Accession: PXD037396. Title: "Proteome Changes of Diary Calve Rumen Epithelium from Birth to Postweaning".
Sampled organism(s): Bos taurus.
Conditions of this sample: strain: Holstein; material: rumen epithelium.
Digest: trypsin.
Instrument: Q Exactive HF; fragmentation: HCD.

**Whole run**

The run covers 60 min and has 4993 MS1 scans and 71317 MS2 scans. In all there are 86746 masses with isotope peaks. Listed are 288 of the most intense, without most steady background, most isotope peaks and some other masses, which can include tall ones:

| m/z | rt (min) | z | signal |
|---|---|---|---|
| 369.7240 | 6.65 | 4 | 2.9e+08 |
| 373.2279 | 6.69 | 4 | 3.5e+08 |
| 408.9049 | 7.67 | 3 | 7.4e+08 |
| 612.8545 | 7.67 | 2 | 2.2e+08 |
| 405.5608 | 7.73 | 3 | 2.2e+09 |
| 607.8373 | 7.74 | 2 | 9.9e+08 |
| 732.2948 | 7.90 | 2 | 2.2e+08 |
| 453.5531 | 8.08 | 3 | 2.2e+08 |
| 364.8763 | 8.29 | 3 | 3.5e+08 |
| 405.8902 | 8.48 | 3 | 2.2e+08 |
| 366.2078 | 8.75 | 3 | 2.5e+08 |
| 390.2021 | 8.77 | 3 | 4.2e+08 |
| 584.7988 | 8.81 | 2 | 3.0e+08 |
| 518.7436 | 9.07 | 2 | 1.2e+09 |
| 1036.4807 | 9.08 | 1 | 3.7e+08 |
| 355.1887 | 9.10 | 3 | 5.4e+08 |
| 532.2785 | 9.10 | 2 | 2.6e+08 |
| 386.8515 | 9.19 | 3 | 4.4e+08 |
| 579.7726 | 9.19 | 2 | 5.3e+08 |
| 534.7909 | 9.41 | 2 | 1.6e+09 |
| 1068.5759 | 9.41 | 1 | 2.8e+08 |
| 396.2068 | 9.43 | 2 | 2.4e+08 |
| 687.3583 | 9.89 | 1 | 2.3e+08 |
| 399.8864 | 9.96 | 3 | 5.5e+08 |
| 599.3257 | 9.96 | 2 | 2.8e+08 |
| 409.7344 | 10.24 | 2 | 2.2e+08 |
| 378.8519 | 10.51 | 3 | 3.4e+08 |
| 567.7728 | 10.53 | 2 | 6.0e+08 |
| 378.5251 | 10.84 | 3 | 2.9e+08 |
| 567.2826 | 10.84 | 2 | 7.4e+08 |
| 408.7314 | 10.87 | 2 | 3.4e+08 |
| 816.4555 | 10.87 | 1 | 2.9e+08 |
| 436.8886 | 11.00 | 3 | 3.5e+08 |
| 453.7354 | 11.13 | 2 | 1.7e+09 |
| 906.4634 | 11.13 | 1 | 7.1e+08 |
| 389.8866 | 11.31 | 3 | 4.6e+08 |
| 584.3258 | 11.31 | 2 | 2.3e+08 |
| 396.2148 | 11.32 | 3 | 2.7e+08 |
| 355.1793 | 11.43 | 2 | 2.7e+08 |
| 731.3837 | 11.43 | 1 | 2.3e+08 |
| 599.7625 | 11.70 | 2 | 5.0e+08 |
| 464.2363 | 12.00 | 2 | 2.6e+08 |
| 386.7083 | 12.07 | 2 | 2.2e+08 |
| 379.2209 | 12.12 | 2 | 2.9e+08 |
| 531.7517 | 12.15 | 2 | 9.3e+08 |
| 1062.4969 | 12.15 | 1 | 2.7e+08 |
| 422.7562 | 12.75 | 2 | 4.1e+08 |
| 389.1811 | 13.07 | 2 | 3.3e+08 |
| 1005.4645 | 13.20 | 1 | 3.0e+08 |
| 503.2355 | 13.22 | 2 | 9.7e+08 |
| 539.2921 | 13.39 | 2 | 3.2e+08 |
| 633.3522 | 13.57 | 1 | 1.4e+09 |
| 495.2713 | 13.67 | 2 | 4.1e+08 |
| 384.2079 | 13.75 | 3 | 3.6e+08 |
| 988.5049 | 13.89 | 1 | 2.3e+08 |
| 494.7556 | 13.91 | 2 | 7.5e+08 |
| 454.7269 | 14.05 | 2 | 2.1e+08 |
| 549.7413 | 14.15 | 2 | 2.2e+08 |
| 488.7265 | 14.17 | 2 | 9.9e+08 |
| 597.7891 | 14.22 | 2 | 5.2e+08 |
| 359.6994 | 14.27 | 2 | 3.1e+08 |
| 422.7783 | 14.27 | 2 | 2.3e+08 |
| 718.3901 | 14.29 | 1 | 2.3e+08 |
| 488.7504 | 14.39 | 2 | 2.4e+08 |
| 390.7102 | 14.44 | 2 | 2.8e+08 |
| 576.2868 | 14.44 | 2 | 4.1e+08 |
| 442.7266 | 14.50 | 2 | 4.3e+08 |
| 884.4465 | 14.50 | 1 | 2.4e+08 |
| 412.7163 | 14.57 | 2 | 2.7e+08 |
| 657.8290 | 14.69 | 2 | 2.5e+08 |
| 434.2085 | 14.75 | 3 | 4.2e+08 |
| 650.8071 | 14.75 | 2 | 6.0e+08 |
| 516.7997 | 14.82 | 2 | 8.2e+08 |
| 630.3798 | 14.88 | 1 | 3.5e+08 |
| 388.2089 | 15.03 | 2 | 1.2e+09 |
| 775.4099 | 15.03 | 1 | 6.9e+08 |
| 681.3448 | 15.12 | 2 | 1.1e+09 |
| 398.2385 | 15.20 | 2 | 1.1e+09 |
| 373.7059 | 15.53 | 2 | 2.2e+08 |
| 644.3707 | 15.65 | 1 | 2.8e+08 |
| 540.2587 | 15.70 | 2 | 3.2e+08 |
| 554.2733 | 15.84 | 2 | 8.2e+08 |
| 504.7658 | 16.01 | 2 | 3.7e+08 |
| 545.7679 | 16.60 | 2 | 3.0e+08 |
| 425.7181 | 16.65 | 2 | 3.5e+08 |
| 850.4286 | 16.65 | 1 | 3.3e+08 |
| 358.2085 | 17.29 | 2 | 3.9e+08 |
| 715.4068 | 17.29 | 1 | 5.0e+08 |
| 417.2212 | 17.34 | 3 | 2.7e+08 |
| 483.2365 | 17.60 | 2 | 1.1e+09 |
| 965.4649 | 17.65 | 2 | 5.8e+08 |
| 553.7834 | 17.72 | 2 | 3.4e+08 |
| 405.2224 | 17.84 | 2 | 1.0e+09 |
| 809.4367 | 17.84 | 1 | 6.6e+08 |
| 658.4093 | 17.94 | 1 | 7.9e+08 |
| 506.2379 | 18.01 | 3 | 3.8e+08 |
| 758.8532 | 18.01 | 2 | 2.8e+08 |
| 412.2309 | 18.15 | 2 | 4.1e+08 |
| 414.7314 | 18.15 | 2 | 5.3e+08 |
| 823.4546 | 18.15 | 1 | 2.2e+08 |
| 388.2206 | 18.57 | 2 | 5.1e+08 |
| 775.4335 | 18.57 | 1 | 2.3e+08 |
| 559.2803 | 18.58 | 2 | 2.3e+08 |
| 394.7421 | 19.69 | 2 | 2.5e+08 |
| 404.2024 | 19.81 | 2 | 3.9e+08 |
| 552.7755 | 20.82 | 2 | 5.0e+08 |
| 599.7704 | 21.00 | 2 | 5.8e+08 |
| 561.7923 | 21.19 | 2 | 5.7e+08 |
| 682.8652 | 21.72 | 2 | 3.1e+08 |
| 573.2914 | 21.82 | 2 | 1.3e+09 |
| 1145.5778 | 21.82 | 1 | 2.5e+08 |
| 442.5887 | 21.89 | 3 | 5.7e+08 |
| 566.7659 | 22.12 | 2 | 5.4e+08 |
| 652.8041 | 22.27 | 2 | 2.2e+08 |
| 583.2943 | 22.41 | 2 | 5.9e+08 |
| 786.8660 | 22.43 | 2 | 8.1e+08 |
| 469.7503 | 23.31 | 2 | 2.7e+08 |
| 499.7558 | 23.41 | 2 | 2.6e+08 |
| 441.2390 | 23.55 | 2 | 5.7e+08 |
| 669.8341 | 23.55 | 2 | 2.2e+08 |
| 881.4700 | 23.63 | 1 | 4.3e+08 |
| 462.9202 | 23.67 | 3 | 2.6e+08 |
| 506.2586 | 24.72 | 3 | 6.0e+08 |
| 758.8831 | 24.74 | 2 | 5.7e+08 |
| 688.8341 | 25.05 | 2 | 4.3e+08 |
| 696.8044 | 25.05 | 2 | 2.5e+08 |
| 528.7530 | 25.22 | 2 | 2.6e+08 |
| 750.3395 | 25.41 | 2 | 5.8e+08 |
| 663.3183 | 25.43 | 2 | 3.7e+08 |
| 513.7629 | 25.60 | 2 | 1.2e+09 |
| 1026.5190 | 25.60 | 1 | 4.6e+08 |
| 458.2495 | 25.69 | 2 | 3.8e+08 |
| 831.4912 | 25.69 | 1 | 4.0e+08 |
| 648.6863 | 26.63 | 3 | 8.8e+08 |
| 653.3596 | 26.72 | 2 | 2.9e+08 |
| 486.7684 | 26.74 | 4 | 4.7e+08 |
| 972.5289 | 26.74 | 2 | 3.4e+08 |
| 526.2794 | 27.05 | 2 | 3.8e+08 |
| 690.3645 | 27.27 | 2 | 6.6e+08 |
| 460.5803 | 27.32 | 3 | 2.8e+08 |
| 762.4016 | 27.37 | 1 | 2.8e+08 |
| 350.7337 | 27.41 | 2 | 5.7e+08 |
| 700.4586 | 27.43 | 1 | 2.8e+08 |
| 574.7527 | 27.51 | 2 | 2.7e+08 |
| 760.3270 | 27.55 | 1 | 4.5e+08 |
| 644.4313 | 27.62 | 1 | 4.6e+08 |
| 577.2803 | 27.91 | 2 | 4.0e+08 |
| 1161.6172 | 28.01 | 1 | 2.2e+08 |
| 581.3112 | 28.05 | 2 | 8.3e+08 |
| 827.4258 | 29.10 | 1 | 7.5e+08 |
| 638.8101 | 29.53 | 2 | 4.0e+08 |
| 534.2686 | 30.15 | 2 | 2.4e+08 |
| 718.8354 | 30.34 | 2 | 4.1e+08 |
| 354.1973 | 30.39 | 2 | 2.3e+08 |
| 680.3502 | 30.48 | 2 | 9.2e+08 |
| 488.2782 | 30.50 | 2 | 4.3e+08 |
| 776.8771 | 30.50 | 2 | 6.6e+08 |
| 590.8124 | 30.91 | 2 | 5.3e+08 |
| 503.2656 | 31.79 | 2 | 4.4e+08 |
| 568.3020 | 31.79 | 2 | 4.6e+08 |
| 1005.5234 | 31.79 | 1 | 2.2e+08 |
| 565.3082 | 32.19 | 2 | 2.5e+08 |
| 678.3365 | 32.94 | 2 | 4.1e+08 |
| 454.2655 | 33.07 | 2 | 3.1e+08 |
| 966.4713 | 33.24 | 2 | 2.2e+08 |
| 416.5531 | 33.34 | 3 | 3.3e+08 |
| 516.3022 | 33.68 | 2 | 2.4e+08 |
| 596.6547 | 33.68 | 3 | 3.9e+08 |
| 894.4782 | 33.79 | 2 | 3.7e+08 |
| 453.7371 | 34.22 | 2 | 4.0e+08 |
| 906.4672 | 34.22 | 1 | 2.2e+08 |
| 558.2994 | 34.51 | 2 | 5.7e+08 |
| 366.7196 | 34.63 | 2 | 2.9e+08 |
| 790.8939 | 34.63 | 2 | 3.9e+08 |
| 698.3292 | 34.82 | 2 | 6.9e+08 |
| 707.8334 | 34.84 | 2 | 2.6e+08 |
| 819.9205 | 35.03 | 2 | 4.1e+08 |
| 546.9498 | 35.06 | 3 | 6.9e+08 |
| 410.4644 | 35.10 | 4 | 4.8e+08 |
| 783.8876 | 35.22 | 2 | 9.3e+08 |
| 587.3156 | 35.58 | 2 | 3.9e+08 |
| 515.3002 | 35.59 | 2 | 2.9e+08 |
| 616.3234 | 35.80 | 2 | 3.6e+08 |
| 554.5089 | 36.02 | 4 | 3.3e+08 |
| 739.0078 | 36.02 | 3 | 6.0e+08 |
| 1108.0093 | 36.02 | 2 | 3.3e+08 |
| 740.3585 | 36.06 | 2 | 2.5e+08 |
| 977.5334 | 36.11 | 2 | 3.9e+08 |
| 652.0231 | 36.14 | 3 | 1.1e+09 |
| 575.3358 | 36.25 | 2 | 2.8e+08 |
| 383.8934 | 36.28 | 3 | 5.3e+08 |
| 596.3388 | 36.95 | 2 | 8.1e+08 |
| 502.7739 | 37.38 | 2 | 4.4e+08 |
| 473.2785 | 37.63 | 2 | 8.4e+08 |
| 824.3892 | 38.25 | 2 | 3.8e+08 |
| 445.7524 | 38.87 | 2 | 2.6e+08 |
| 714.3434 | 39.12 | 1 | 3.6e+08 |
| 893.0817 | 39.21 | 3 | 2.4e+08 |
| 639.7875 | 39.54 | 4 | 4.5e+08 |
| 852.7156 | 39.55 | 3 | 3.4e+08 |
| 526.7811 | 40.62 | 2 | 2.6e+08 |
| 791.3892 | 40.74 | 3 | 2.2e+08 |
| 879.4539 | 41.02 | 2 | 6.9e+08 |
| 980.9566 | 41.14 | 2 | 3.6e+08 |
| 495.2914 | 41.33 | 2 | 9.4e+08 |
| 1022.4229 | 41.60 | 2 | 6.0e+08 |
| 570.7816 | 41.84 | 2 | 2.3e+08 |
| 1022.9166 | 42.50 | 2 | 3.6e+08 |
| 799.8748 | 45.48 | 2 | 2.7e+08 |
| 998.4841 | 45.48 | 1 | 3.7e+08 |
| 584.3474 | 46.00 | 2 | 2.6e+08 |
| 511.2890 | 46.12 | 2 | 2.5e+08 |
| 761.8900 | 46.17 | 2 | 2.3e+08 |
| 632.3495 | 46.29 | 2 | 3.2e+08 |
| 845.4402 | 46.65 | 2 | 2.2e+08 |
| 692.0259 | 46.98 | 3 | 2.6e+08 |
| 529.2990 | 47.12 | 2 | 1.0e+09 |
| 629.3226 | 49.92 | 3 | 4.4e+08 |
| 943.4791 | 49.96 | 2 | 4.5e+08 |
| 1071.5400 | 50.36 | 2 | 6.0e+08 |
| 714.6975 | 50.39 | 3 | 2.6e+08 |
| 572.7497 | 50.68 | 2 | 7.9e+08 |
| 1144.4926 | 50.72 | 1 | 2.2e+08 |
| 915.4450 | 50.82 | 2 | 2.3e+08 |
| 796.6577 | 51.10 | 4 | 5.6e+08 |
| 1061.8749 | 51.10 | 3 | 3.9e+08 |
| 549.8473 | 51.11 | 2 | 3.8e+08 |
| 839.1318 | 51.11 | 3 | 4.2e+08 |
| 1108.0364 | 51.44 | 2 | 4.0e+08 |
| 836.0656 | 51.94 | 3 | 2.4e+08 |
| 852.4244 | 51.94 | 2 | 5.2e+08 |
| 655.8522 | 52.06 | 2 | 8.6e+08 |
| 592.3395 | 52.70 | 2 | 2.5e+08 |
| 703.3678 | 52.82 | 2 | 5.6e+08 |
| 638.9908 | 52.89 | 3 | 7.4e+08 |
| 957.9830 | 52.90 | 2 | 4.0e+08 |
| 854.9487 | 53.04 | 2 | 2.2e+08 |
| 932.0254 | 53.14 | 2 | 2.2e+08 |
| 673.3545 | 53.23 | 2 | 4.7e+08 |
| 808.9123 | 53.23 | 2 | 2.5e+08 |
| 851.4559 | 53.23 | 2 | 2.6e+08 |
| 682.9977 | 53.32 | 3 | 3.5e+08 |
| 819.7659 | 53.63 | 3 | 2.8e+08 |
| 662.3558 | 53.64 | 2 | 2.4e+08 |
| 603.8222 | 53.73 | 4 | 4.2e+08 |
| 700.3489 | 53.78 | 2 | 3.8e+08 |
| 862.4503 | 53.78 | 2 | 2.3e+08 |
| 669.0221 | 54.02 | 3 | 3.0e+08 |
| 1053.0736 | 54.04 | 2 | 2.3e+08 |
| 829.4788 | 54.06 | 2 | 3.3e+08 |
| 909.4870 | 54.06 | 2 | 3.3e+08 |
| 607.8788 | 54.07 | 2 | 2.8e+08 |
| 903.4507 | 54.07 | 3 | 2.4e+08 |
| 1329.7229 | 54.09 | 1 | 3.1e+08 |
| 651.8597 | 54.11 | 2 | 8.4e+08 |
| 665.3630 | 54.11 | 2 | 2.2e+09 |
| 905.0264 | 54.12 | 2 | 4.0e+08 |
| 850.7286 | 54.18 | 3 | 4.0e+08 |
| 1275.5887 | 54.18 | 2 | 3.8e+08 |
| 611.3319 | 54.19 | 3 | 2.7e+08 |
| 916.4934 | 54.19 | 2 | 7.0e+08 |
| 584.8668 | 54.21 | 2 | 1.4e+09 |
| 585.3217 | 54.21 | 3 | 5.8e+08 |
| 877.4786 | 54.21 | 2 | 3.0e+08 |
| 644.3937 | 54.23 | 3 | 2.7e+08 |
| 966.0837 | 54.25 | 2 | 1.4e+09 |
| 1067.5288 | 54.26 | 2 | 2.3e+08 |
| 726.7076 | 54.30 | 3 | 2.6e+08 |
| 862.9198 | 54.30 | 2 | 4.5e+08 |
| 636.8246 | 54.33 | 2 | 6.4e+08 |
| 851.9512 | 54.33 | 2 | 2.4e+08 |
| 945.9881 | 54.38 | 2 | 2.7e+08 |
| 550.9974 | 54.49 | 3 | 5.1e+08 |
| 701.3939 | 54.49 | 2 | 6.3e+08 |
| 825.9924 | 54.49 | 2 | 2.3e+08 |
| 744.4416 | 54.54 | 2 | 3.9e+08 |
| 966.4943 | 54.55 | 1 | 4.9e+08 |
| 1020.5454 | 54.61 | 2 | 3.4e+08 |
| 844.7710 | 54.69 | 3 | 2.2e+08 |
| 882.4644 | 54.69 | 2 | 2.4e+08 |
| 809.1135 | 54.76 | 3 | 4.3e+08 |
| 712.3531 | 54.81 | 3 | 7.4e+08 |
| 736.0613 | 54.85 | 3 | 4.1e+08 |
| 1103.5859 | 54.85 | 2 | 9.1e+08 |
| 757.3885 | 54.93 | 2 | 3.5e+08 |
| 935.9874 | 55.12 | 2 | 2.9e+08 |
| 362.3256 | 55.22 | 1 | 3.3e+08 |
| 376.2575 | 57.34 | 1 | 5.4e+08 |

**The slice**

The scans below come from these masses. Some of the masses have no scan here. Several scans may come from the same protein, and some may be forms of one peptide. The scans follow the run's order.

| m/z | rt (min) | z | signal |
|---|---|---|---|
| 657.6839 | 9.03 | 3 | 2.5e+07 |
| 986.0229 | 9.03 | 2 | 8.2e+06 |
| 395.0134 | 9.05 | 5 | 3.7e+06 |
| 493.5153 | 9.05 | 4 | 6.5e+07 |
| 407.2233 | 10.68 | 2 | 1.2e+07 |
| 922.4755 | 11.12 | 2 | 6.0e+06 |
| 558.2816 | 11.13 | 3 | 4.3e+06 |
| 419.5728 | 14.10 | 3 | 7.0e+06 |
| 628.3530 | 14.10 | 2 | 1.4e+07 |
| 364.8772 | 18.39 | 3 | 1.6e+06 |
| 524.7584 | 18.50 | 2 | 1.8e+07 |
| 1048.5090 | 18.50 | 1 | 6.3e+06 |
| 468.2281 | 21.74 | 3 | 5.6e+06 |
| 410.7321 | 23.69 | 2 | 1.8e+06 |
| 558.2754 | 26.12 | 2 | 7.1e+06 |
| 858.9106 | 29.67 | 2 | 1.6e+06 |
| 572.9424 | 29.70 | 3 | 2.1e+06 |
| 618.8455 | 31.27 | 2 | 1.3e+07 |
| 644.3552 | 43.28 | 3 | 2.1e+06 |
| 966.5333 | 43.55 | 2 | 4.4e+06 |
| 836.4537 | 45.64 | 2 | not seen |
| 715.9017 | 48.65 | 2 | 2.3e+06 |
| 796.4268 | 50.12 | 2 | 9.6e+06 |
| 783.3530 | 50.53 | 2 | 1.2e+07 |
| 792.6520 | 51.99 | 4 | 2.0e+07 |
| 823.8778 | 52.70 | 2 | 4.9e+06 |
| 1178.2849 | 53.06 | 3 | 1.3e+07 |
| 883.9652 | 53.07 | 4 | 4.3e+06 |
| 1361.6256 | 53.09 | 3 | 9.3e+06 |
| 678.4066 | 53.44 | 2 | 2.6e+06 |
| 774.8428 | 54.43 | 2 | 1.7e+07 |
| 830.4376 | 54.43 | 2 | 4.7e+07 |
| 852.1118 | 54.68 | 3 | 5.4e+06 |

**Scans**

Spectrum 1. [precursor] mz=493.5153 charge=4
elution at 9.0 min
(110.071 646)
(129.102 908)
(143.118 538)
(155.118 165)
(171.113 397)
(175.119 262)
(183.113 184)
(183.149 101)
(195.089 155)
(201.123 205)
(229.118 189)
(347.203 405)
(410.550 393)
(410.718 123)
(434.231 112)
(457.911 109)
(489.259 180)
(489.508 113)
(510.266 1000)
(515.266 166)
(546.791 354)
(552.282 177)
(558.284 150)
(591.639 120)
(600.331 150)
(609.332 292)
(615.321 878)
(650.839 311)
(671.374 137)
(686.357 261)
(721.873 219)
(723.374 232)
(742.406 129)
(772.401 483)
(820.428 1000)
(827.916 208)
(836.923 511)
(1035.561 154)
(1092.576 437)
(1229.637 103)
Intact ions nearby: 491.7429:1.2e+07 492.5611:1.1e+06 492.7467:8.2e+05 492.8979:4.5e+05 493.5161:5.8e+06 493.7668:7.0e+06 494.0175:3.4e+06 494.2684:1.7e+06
Rank 1: KAVETAAAHGSKPNVYATR - very strong
Peak annotations: Imm-H = 110.07; internal AV-CO = 143.12; internal AV = 171.11; y1 = 175.12; b2-NH3 = 183.11; internal HG = 195.09; internal VE-CO = 201.12; internal VE = 229.12; y3 = 347.20; y11 3+ = 410.55; y7 2+ = 410.72; y12 3+ = 434.23; y13 3+ = 457.91; precursor-NH3 4+ = 489.26; precursor-NH3 4+ iso1 = 489.51; y4 = 510.27; y15 3+ = 515.27; y10 2+ = 546.79; y16 3+ = 558.28; b6 = 600.33; y5 = 609.33; y11 2+ = 615.32; y12 2+ = 650.84; b7 = 671.37; y13 2+ = 686.36; y14 2+ = 721.87; y6 = 723.37; b8 = 742.41; y15 2+ = 772.40; y7 = 820.43; y16-H2O 2+ = 827.92; y16 2+ = 836.92; y9 = 1035.56; y10 = 1092.58; y11 = 1229.64

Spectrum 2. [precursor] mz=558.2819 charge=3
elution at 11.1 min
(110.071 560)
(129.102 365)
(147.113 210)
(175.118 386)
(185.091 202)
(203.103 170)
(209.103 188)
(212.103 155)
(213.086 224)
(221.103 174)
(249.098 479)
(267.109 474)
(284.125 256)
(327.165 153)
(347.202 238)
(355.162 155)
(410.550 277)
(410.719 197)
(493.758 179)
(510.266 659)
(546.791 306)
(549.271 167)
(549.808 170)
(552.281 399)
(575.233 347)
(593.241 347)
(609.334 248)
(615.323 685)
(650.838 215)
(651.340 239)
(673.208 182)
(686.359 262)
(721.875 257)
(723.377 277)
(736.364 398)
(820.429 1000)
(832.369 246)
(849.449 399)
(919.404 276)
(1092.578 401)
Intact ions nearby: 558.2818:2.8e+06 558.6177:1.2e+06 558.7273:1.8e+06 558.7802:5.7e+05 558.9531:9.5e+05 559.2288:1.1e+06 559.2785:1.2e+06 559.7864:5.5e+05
Against scan 1, the neutral mass is about 298.21 Da lighter. Shared peaks include that scan's y7, y7 2+, y10, y10 2+, y11 2+, y12 2+, y13 2+ and y14 2+.
Rank 1: ETAAAHGSKPNVYATR - very strong
Peak annotations: Imm-H = 110.07; y1 = 175.12; a2 = 203.10; internal AH = 209.10; internal PN = 212.10; b2-H2O = 213.09; b3-H2O = 284.13; y3 = 347.20; b4-H2O = 355.16; y7 2+ = 410.72; y4 = 510.27; y10 2+ = 546.79; precursor-H2O 3+ = 552.28; y5 = 609.33; y11 2+ = 615.32; y12 2+ = 650.84; y12 2+ iso1 = 651.34; y13 2+ = 686.36; y14 2+ = 721.88; y6 = 723.38; y7 = 820.43; y10 = 1092.58

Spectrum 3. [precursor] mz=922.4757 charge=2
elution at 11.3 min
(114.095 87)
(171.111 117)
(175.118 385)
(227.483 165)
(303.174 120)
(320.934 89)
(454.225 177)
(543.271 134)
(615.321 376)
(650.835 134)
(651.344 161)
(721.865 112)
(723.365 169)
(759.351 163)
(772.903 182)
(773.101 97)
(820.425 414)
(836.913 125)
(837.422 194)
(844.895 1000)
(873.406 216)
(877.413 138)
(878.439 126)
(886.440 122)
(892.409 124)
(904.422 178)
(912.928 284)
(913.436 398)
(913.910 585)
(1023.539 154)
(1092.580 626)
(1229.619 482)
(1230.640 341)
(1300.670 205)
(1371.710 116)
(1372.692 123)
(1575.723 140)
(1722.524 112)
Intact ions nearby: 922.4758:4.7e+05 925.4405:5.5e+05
Rank 1: AVETAAAHGSKPNVYATR isolated at M+1 - very strong
Peak annotations: b2 = 171.11; y1 = 175.12; b5-H2O = 454.23; b6 = 543.27; y11 2+ = 615.32; y12 2+ = 650.84; y14 2+ = 721.87; y6 = 723.37; y7 = 820.43; y16 2+ = 836.91; y16 2+ iso1 = 837.42; b10-H2O = 877.41; y17 2+ = 886.44; precursor-NH3 2+ = 913.44; b11 = 1023.54; y10 = 1092.58; y11 = 1229.62; y12 = 1300.67; y13 = 1371.71

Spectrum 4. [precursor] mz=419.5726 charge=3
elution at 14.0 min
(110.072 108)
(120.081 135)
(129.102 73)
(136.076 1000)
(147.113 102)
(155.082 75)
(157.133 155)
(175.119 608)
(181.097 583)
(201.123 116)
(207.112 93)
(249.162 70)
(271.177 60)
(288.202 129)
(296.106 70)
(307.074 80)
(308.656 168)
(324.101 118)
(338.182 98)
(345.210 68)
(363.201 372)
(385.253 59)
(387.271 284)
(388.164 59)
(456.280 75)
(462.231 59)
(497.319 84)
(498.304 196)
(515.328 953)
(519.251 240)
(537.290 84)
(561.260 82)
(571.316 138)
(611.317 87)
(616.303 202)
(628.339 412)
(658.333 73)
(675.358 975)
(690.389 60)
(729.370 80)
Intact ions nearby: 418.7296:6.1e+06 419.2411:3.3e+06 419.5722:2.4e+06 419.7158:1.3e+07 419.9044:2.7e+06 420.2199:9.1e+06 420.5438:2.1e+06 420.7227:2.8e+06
Rank 1: KEVVLAPGASER isolated at M+1 - strong
Peak annotations: y1 = 175.12; y6 2+ = 308.66; b4 = 456.28; y4 = 462.23; y5 = 519.25; y6 = 616.30

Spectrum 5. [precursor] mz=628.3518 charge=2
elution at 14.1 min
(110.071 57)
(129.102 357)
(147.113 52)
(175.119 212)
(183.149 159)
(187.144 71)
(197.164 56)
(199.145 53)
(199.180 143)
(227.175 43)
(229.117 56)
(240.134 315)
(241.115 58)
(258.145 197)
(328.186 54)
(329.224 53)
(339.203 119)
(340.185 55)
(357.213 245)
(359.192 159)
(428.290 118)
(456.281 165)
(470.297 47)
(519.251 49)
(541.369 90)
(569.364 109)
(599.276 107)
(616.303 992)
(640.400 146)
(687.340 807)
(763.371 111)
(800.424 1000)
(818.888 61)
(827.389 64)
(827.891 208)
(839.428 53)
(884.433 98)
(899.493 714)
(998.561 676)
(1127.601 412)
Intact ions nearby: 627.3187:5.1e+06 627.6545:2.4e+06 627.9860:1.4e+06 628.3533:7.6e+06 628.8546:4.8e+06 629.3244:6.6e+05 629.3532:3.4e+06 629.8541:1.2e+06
Rank 1: KEVVLAPGASER - very strong
Peak annotations: y1 = 175.12; internal VV = 199.15; internal EV = 229.12; b2-H2O = 240.13; b2-NH3 = 241.12; b2 = 258.15; internal EVV = 328.19; b3-H2O = 339.20; b3-NH3 = 340.19; b3 = 357.21; b4 = 456.28; y5 = 519.25; a5 = 541.37; b5 = 569.36; y6-NH3 = 599.28; y6 = 616.30; b6 = 640.40; y7 = 687.34; y8 = 800.42; y9 = 899.49; y10 = 998.56; y11 = 1127.60

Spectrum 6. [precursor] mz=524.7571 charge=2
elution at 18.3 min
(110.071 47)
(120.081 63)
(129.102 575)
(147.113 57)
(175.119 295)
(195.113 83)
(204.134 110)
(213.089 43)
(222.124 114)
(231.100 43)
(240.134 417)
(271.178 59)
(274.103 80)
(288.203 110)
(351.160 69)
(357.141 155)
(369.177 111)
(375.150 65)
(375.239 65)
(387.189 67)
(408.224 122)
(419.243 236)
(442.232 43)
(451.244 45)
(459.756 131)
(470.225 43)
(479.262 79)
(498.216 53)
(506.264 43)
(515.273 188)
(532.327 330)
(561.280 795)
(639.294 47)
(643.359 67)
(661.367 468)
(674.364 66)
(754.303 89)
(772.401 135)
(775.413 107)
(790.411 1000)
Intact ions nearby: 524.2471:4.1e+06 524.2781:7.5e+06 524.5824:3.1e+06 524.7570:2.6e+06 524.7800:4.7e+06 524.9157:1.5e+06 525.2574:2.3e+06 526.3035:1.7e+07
Rank 1: SGETIPMASR - strong
Peak annotations: y1 = 175.12; b3 = 274.10; b4-H2O = 357.14; b4 = 375.15; b5-H2O = 470.23; y5 = 561.28; y6 = 674.36; y7 = 775.41

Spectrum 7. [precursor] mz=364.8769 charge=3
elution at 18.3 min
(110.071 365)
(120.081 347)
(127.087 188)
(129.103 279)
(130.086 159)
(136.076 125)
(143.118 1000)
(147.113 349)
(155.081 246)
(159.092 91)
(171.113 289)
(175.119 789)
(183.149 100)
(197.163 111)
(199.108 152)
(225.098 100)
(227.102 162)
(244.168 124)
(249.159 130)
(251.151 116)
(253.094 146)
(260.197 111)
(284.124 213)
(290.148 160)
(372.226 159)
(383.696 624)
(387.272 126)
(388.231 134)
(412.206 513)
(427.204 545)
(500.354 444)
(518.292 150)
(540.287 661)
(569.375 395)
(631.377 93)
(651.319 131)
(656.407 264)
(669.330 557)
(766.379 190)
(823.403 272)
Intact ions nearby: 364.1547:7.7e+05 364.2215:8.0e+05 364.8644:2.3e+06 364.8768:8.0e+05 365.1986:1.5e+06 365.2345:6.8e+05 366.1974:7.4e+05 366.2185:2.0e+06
Rank 1: IADHSPALLR - strong
Peak annotations: Imm-H = 110.07; y1 = 175.12; y7-H2O 2+ = 388.23; y5 = 569.38; y6 = 656.41
Likely also present: GLVGPELHDR [z=3] - b2 = 171.11; y2 = 290.15; y3 = 427.20; y4 = 540.29; y5 = 669.33; y6 = 766.38; y7 = 823.40

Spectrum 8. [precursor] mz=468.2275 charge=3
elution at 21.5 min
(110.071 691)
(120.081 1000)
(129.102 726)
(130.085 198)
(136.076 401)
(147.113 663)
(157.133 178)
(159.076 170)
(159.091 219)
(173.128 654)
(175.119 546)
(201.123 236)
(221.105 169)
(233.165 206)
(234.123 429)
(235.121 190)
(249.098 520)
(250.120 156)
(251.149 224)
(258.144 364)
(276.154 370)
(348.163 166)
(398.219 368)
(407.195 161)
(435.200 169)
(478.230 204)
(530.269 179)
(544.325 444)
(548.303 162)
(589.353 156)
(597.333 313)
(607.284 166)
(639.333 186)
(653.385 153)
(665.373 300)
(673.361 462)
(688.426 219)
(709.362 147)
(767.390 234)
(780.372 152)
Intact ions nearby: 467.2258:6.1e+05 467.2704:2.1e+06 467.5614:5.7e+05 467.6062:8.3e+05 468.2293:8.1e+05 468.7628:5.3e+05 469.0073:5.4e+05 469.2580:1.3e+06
Rank 1: FLHPEATEAMEK - very strong
Peak annotations: Imm-H = 110.07; Imm-F = 120.08; y1-H2O = 129.10; y1-NH3 = 130.09; y1 = 147.11; a2 = 233.17; y2-H2O = 258.14; y2 = 276.15; b3 = 398.22; y3 = 407.20; internal HPEA = 435.20; y4 = 478.23; y5 = 607.28

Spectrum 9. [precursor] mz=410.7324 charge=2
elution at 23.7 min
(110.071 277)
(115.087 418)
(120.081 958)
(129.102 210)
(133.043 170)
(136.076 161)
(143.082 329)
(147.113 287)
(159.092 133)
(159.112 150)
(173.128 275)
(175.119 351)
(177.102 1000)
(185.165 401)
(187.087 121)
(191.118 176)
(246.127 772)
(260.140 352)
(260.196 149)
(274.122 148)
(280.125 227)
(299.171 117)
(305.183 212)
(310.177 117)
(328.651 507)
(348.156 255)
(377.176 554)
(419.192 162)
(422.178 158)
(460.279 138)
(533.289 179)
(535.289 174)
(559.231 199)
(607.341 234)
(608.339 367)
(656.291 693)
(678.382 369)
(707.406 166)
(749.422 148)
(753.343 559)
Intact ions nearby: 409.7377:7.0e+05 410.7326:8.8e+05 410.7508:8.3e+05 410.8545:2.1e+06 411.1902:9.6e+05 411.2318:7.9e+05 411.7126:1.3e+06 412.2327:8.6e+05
Rank 1: AAAFEALK - very strong
Peak annotations: a2 = 115.09; Imm-F = 120.08; y1-H2O = 129.10; b2 = 143.08; y1 = 147.11; y2 = 260.20; internal AFE = 348.16; internal AAFE = 419.19; y4 = 460.28; y5 = 607.34; y6 = 678.38; y7 = 749.42

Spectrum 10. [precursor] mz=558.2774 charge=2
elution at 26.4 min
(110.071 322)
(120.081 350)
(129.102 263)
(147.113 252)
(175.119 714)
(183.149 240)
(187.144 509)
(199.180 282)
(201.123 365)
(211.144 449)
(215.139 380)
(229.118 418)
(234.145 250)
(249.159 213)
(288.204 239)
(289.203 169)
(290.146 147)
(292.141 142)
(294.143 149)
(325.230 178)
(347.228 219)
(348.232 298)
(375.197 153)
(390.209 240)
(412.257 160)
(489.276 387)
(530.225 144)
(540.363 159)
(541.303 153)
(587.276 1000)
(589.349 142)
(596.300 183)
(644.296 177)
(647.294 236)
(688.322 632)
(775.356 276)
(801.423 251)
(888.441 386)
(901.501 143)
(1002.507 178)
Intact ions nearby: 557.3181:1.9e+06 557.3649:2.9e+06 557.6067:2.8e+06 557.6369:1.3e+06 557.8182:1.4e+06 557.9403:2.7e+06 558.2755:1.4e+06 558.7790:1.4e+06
Rank 1: MSSTIFSTGGK - weak; alternatively C[Carbamidomethyl]GPGRREGAR - very weak
Different peptides fit this precursor.
Peak annotations under the best match: Imm-F = 120.08; y1-H2O = 129.10; y1 = 147.11; y6-NH3 2+ = 290.15; y6 = 596.30

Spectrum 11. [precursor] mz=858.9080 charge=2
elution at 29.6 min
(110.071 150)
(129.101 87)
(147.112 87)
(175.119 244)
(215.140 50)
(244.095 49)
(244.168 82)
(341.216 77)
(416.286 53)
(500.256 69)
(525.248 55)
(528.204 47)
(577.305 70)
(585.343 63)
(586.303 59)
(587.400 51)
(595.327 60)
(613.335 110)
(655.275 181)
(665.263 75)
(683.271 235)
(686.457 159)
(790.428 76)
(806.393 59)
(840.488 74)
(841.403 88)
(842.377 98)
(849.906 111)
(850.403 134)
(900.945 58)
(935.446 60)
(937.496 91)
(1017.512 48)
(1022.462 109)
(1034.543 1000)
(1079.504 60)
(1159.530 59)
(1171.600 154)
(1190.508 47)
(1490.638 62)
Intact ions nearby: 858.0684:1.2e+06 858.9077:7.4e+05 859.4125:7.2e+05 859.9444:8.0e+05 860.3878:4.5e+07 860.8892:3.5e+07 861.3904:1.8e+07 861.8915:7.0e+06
Rank 1: SGEGSQHPFGTMNIVR - strong
Peak annotations: Imm-H = 110.07; y1 = 175.12; b6-H2O = 528.20; y10-H2O 2+ = 577.31; y10 2+ = 586.30; a7 = 655.28; b7-H2O = 665.26; b7 = 683.27; y7 = 790.43; y15-H2O 2+ = 806.39; precursor-H2O 2+ = 849.91; precursor-NH3 2+ = 850.40; y8 = 937.50; y9-NH3 = 1017.51; y9 = 1034.54; y10 = 1171.60

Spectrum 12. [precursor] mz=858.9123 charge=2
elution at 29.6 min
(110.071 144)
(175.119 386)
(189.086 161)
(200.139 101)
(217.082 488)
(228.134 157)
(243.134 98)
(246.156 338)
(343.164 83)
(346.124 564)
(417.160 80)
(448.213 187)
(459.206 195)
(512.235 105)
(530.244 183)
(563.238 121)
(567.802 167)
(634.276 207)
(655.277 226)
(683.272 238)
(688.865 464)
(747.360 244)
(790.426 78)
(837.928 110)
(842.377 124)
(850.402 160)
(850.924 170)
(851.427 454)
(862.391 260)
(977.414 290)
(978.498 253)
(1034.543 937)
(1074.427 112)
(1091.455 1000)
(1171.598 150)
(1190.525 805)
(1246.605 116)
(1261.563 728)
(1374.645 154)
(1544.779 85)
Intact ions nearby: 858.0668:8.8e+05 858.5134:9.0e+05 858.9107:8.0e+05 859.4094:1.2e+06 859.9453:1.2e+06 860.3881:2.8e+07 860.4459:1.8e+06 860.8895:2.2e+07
Same precursor as scan 11 and at about the same time. The peaks in common include that scan's b7, y1, y7, y9 and y10.
Rank 1: SGEGSQHPFGTMNIVR - strong
Peak annotations: Imm-H = 110.07; y1 = 175.12; a7 = 655.28; b7 = 683.27; y7 = 790.43; precursor-NH3 2+ = 850.40; y9 = 1034.54; y10 = 1171.60

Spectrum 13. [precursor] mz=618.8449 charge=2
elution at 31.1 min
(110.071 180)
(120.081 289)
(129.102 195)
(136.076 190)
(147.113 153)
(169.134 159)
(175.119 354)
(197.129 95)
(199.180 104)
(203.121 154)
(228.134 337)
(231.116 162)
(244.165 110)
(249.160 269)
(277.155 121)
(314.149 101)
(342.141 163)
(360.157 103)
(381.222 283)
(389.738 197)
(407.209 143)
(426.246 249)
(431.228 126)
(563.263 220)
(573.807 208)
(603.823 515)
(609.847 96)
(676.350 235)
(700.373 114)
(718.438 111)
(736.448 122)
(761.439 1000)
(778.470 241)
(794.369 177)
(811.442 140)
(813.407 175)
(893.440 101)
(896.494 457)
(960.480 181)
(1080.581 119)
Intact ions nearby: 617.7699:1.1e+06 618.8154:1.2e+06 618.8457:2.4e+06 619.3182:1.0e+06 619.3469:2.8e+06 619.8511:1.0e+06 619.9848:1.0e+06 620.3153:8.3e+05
Rank 1: [Gln->pyro-Glu]-QTFVPVRPGPR - strong
Peak annotations: Imm-F = 120.08; y1 = 175.12; b3-H2O = 342.14; b3 = 360.16; y7-NH3 2+ = 381.22; y7 2+ = 389.74; y4 = 426.25; precursor-H2O 2+ = 609.85; y7-NH3 = 761.44; y7 = 778.47; b7 = 811.44

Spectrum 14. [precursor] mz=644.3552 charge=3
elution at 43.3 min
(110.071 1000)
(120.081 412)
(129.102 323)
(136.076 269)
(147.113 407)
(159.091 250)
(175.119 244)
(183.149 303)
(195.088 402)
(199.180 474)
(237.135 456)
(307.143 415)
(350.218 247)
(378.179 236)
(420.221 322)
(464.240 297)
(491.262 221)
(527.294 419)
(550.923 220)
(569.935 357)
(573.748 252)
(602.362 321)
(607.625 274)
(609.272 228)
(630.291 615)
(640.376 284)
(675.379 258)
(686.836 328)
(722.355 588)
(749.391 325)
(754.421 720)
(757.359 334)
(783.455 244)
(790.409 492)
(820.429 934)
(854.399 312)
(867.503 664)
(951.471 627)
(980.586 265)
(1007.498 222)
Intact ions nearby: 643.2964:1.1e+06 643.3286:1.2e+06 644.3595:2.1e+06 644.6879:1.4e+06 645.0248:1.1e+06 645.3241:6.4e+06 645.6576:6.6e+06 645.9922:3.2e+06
Rank 1: VHLVDQGAMLLNISGHVK - very strong
Peak annotations: Imm-H = 110.07; y1-H2O = 129.10; y1 = 147.11; internal GH = 195.09; b2 = 237.14; b3 = 350.22; y5 = 527.29; y6 = 640.38; b7 = 749.39; y7 = 754.42; b8 = 820.43; y8 = 867.50; b9 = 951.47; y9 = 980.59

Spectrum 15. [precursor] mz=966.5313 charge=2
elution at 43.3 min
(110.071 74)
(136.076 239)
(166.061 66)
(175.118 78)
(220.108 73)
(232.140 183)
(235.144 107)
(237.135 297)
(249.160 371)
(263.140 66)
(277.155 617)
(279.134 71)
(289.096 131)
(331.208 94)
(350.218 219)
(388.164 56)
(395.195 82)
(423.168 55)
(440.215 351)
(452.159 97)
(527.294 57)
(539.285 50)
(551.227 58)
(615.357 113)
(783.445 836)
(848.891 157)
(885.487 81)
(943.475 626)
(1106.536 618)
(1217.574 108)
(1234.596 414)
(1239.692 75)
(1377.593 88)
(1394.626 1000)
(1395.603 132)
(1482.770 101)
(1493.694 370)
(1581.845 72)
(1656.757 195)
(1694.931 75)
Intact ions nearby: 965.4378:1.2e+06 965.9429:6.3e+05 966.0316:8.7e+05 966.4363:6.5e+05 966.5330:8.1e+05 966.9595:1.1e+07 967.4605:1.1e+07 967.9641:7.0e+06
Rank 1: VHLVDQGAMLLNISGHVK isolated at M+1 - strong
Peak annotations: Imm-H = 110.07; b2 = 237.14; b3 = 350.22; y5 = 527.29; y12 = 1239.69; y14 = 1482.77; y15 = 1581.85; y16 = 1694.93

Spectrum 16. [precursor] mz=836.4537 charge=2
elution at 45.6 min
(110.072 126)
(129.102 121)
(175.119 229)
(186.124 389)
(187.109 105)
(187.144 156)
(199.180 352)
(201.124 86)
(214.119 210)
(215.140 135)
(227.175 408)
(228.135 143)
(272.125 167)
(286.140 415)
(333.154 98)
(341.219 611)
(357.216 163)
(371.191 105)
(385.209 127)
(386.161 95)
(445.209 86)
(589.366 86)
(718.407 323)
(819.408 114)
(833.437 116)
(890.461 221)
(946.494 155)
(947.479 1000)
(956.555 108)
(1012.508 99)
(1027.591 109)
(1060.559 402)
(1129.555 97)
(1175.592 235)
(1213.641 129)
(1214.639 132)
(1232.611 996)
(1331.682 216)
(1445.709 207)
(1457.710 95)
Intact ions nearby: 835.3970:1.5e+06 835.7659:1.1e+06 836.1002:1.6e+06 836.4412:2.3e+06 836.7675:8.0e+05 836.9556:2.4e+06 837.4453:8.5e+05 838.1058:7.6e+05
Rank 1: ILNVGDIGGN[Deamidated]ETVTLR - very strong
Peak annotations: y1 = 175.12; internal NV-CO = 186.12; internal TL-CO = 187.14; a2 = 199.18; internal TV = 201.12; internal NV = 214.12; internal TL = 215.14; b2 = 227.18; internal LN = 228.14; internal VGD = 272.13; internal GDI = 286.14; b3 = 341.22; internal VGDI = 385.21; y5 = 589.37; y6 = 718.41; y7 = 833.44; y8 = 890.46; y9 = 947.48; y10 = 1060.56; y11 = 1175.59; y12 = 1232.61; y13 = 1331.68

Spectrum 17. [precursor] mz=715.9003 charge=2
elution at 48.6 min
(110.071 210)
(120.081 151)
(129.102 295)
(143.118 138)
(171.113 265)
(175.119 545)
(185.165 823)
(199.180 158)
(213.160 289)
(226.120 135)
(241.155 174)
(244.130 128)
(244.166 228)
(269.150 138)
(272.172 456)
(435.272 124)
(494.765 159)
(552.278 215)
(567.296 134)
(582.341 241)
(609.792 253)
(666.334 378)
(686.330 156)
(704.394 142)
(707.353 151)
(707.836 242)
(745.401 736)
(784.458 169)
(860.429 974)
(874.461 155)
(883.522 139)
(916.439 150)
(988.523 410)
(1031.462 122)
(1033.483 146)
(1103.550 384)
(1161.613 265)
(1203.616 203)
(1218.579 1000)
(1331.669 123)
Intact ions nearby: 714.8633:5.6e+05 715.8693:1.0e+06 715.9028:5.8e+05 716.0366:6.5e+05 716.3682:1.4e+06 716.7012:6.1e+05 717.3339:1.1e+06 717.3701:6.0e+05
Rank 1: VAVDYVEGILQPK - strong
Peak annotations: y1-H2O = 129.10; a2 = 143.12; b2 = 171.11; y2 = 244.17; y7 = 784.46; y8 = 883.52; y10 = 1161.61

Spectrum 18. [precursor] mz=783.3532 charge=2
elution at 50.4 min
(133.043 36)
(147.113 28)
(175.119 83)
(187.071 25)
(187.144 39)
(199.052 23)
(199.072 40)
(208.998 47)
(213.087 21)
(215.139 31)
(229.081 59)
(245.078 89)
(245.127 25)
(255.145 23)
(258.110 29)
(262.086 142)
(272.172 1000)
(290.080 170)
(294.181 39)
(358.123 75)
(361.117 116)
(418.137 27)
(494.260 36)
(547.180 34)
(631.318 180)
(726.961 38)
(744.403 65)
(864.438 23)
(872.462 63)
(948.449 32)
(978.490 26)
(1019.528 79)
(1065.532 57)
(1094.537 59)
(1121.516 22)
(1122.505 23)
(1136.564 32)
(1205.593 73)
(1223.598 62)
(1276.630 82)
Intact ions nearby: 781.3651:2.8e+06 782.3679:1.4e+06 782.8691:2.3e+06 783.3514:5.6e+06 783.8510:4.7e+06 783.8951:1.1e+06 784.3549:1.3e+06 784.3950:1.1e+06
Rank 1: C[Carbamidomethyl]EAGEFQLPFDPR - very strong
Peak annotations: a1 = 133.04; y1 = 175.12; internal GE = 187.07; internal DP = 213.09; internal PF = 245.13; y2-NH3 = 255.15; internal EAG = 258.11; a2 = 262.09; y2 = 272.17; b2 = 290.08; b3 = 361.12; b4 = 418.14; b5 = 547.18; y5 = 631.32; y6 = 744.40; y7 = 872.46; y8 = 1019.53; y10 = 1205.59; y11 = 1276.63

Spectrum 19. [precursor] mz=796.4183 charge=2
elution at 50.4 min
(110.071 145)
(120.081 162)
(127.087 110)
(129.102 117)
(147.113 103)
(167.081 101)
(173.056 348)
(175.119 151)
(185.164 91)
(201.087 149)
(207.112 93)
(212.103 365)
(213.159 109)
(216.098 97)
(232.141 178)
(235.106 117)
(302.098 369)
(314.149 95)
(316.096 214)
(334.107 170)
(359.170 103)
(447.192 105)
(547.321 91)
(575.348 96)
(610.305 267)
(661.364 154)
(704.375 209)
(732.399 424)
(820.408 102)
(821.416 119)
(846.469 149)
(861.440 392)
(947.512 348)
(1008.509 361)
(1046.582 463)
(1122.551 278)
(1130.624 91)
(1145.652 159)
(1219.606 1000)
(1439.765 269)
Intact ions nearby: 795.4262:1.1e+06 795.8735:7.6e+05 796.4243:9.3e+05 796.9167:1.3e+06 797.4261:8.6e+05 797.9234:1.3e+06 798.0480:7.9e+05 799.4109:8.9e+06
Rank 1: EGM[Oxidation]LVVTGVDLLSSR - very strong
Peak annotations: y1 = 175.12; b3-H2O = 316.10; b3 = 334.11; b4 = 447.19; y5 = 575.35; y8 = 846.47; y9 = 947.51; y10 = 1046.58; y11 = 1145.65

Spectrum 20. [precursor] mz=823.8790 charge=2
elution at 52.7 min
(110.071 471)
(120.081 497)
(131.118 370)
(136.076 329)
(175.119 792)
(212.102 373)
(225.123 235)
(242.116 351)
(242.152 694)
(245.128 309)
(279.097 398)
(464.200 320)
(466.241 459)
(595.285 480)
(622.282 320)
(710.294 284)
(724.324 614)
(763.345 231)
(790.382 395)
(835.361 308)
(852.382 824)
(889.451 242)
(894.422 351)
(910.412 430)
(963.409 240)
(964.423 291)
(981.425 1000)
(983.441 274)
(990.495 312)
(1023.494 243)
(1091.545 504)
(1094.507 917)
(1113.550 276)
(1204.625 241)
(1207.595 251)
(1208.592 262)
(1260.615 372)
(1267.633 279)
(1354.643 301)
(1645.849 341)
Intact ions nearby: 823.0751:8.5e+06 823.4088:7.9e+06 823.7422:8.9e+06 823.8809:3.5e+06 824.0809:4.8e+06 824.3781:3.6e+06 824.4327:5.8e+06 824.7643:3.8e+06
Rank 1: YDTPFIFAEVN[Deamidated]SDK - moderate
Peak annotations: Imm-F = 120.08; Imm-Y = 136.08; b2 = 279.10; y4 = 464.20; y7 = 763.35; y8 = 910.41; y9 = 1023.49

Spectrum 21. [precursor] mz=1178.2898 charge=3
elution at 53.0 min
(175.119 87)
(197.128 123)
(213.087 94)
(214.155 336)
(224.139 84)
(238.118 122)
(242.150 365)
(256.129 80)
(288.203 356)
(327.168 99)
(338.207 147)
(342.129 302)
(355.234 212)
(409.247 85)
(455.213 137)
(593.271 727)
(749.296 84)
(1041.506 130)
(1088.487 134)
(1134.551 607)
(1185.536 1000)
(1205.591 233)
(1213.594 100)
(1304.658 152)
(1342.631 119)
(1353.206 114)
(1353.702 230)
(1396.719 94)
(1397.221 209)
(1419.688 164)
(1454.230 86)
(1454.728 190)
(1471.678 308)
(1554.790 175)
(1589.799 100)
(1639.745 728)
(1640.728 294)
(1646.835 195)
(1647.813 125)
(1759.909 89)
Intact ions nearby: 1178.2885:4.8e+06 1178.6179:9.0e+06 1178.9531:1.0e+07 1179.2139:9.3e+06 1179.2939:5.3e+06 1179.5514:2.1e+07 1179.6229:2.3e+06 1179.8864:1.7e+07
Rank 1: QLIASLDSPQLSQVHGVIQVDVAPASGGGAFSDIR - strong
Peak annotations: y1 = 175.12; a2 = 214.16; b2-H2O = 224.14; internal PAS-H2O = 238.12; b2 = 242.15; internal PAS = 256.13; y2 = 288.20; internal APAS = 327.17; b3-NH3 = 338.21; b3 = 355.23; b4-NH3 = 409.25; y12 = 1134.55; y13 = 1205.59; y14 = 1304.66; y27 2+ = 1353.21; y27 2+ iso1 = 1353.70; y28 2+ = 1396.72; y28 2+ iso1 = 1397.22; y15 = 1419.69; y29 2+ = 1454.23; y29 2+ iso1 = 1454.73; y32 2+ = 1589.80; y18 = 1759.91

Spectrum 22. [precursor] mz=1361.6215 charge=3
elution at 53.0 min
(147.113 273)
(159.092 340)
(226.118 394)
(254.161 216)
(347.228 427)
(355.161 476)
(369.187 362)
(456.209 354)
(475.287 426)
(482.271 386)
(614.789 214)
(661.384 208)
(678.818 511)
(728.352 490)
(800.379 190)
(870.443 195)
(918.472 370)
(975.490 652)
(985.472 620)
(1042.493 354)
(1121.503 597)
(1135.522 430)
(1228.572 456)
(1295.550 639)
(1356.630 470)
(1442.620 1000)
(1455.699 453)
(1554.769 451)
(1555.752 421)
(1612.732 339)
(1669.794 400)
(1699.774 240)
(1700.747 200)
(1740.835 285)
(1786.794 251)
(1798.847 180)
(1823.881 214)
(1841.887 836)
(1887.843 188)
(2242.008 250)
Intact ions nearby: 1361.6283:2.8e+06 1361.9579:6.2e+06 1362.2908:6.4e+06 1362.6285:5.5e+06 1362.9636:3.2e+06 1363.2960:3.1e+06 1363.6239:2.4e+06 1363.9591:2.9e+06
Rank 1: RPDLPSGFDGWQVVDATPQETSSGIFC[Carbamidomethyl]C[Carbamidomethyl]GPC[Carbamidomethyl]SVQSIK - very strong
Peak annotations: y1 = 147.11; Imm-W = 159.09; internal PQ = 226.12; b2 = 254.16; y3 = 347.23; internal PQE = 355.16; b3 = 369.19; internal TPQE = 456.21; y4 = 475.29; b4 = 482.27; b11 2+ = 614.79; y6 = 661.38; b12 2+ = 678.82; b13 2+ = 728.35; b8 = 870.44; y8 = 918.47; y9 = 975.49; b9 = 985.47; b10 = 1042.49; y20 2+ = 1121.50; y10 = 1135.52; b11 = 1228.57; y11 = 1295.55; b12 = 1356.63; y12 = 1442.62; b13 = 1455.70; b14 = 1554.77; y14 = 1612.73; b15 = 1669.79; y15 = 1699.77; y31-NH3 2+ = 1700.75; b16 = 1740.84; y16 = 1786.79; b17-H2O = 1823.88; b17 = 1841.89; y17 = 1887.84; y20 = 2242.01

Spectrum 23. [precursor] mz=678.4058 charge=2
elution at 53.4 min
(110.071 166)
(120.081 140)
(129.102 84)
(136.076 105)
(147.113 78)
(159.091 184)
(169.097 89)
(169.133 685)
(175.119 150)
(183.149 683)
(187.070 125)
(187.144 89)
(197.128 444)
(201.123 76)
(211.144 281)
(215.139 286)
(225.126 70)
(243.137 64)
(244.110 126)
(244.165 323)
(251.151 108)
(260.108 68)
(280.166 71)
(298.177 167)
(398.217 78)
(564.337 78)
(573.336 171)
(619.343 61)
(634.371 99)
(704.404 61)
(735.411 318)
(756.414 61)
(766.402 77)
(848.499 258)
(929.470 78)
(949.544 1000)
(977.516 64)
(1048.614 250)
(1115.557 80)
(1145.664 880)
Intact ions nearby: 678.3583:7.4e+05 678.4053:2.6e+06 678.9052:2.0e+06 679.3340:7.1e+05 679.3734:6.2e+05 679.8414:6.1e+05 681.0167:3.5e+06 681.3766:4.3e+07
Rank 1: PLPVTLTNVVFR - very strong
Peak annotations: Imm-F = 120.08; internal PV-CO = 169.13; y1 = 175.12; a2 = 183.15; internal TL-CO = 187.14; internal PV = 197.13; internal VT = 201.12; b2 = 211.14; internal TL = 215.14; internal PVT-H2O = 280.17; internal PVT = 298.18; y10 2+ = 573.34; y5 = 634.37; y6 = 735.41; y7 = 848.50; y8 = 949.54; y9 = 1048.61; y10 = 1145.66

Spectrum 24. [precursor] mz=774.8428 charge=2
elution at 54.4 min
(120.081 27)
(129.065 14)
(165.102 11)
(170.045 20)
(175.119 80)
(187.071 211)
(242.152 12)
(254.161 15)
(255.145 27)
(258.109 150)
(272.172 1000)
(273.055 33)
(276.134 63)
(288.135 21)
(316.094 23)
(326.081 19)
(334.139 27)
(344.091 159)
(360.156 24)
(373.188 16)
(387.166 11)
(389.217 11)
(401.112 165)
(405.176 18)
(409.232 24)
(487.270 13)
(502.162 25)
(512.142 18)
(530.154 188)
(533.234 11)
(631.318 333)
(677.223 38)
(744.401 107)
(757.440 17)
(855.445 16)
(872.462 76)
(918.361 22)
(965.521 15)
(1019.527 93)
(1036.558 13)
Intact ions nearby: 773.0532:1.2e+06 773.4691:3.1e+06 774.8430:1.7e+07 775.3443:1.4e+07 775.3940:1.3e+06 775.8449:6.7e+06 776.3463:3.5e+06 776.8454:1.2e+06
Relative to scan 18, this peptide measures about 17.02 Da lighter. The peaks in common include that scan's y1, y2, y5, y6, y7 and y8. Moved by the same mass: that scan's b2 to 273.06, b3 to 344.09, b4 to 401.11, b5 to 530.15.
Rank 1: C[Pyro-carbamidomethyl]EAGEFQLPFDPR - moderate
Peak annotations: Imm-F = 120.08; internal AG = 129.07; y1 = 175.12; internal GE = 187.07; y2-H2O = 254.16; y2-NH3 = 255.15; internal EAG = 258.11; y2 = 272.17; b2 = 273.06; internal FQ = 276.13; a3 = 316.09; b3-H2O = 326.08; internal GEF = 334.14; b3 = 344.09; internal PFD = 360.16; internal EFQ-H2O = 387.17; internal FQL = 389.22; b4 = 401.11; internal EFQ = 405.18; a5 = 502.16; b5-H2O = 512.14; b5 = 530.15; y5 = 631.32; b6 = 677.22; y6 = 744.40; y7 = 872.46; b8 = 918.36; y8 = 1019.53

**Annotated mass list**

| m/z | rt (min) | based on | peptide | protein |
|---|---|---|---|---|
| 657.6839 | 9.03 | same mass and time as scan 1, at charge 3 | KAVETAAAHGSKPNVYATR | TGM1 |
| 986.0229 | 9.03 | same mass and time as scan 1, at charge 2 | KAVETAAAHGSKPNVYATR | TGM1 |
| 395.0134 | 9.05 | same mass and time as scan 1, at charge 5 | KAVETAAAHGSKPNVYATR | TGM1 |
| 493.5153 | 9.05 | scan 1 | KAVETAAAHGSKPNVYATR | TGM1 |
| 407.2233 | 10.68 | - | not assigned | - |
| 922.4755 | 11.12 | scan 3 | AVETAAAHGSKPNVYATR isolated at M+1 | TGM1 |
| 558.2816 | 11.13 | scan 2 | ETAAAHGSKPNVYATR | TGM1 |
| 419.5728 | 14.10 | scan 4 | KEVVLAPGASER isolated at M+1 | TGM1 |
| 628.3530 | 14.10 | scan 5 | KEVVLAPGASER | TGM1 |
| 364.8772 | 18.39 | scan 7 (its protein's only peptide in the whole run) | IADHSPALLR | BID (rests on one peptide) |
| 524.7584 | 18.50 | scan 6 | SGETIPMASR | TGM1 |
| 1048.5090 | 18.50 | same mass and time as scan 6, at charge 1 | SGETIPMASR | TGM1 |
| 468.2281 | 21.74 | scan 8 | FLHPEATEAMEK | UBL4A |
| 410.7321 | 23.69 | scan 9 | AAAFEALK | MRPL57 |
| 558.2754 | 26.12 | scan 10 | MSSTIFSTGGK (uncertain) | PAK2, if the peptide is right |
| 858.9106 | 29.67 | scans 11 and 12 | SGEGSQHPFGTMNIVR | HIKESHI |
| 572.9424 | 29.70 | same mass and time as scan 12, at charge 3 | SGEGSQHPFGTMNIVR | HIKESHI |
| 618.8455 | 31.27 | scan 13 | [Gln->pyro-Glu]-QTFVPVRPGPR | TGM1 |
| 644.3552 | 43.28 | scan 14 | VHLVDQGAMLLNISGHVK | TGM1 |
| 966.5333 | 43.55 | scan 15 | VHLVDQGAMLLNISGHVK isolated at M+1 | TGM1 |
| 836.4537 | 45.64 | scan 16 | ILNVGDIGGN[Deamidated]ETVTLR | TGM1 |
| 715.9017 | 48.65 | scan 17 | VAVDYVEGILQPK | Sulfotransferase (E1BJ78) |
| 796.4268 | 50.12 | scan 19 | EGM[Oxidation]LVVTGVDLLSSR | TGM1 |
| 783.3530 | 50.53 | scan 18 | C[Carbamidomethyl]EAGEFQLPFDPR | TGM1 |
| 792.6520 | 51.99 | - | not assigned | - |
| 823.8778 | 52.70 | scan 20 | YDTPFIFAEVN[Deamidated]SDK (uncertain) | TGM1, if the peptide is right |
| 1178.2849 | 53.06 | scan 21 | QLIASLDSPQLSQVHGVIQVDVAPASGGGAFSDIR | TGM1 |
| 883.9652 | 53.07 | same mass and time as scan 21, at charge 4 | QLIASLDSPQLSQVHGVIQVDVAPASGGGAFSDIR | TGM1 |
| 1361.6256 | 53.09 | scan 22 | RPDLPSGFDGWQVVDATPQETSSGIFC[Carbamidomethyl]C[Carbamidomethyl]GPC[Carbamidomethyl]SVQSIK | TGM1 |
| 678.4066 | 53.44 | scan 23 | PLPVTLTNVVFR | TGM1 |
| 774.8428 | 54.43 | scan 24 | C[Pyro-carbamidomethyl]EAGEFQLPFDPR (uncertain) | TGM1, if the peptide is right |
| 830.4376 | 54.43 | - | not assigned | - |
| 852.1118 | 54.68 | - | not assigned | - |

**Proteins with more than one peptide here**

- Scans 1, 2, 3, 4, 5, 6, 13, 14, 15, 16, 18, 19, 21, 22 and 23: 13 peptides of Protein-glutamine gamma-glutamyltransferase K (TGM1, F1MBB7). These scans cover residues 138-152, 259-271, 476-512, 586-604, 665-676, 688-705, 747-758, 769-830 and 835-844 of its 847 residues. Scans 20 and 24 may belong here too.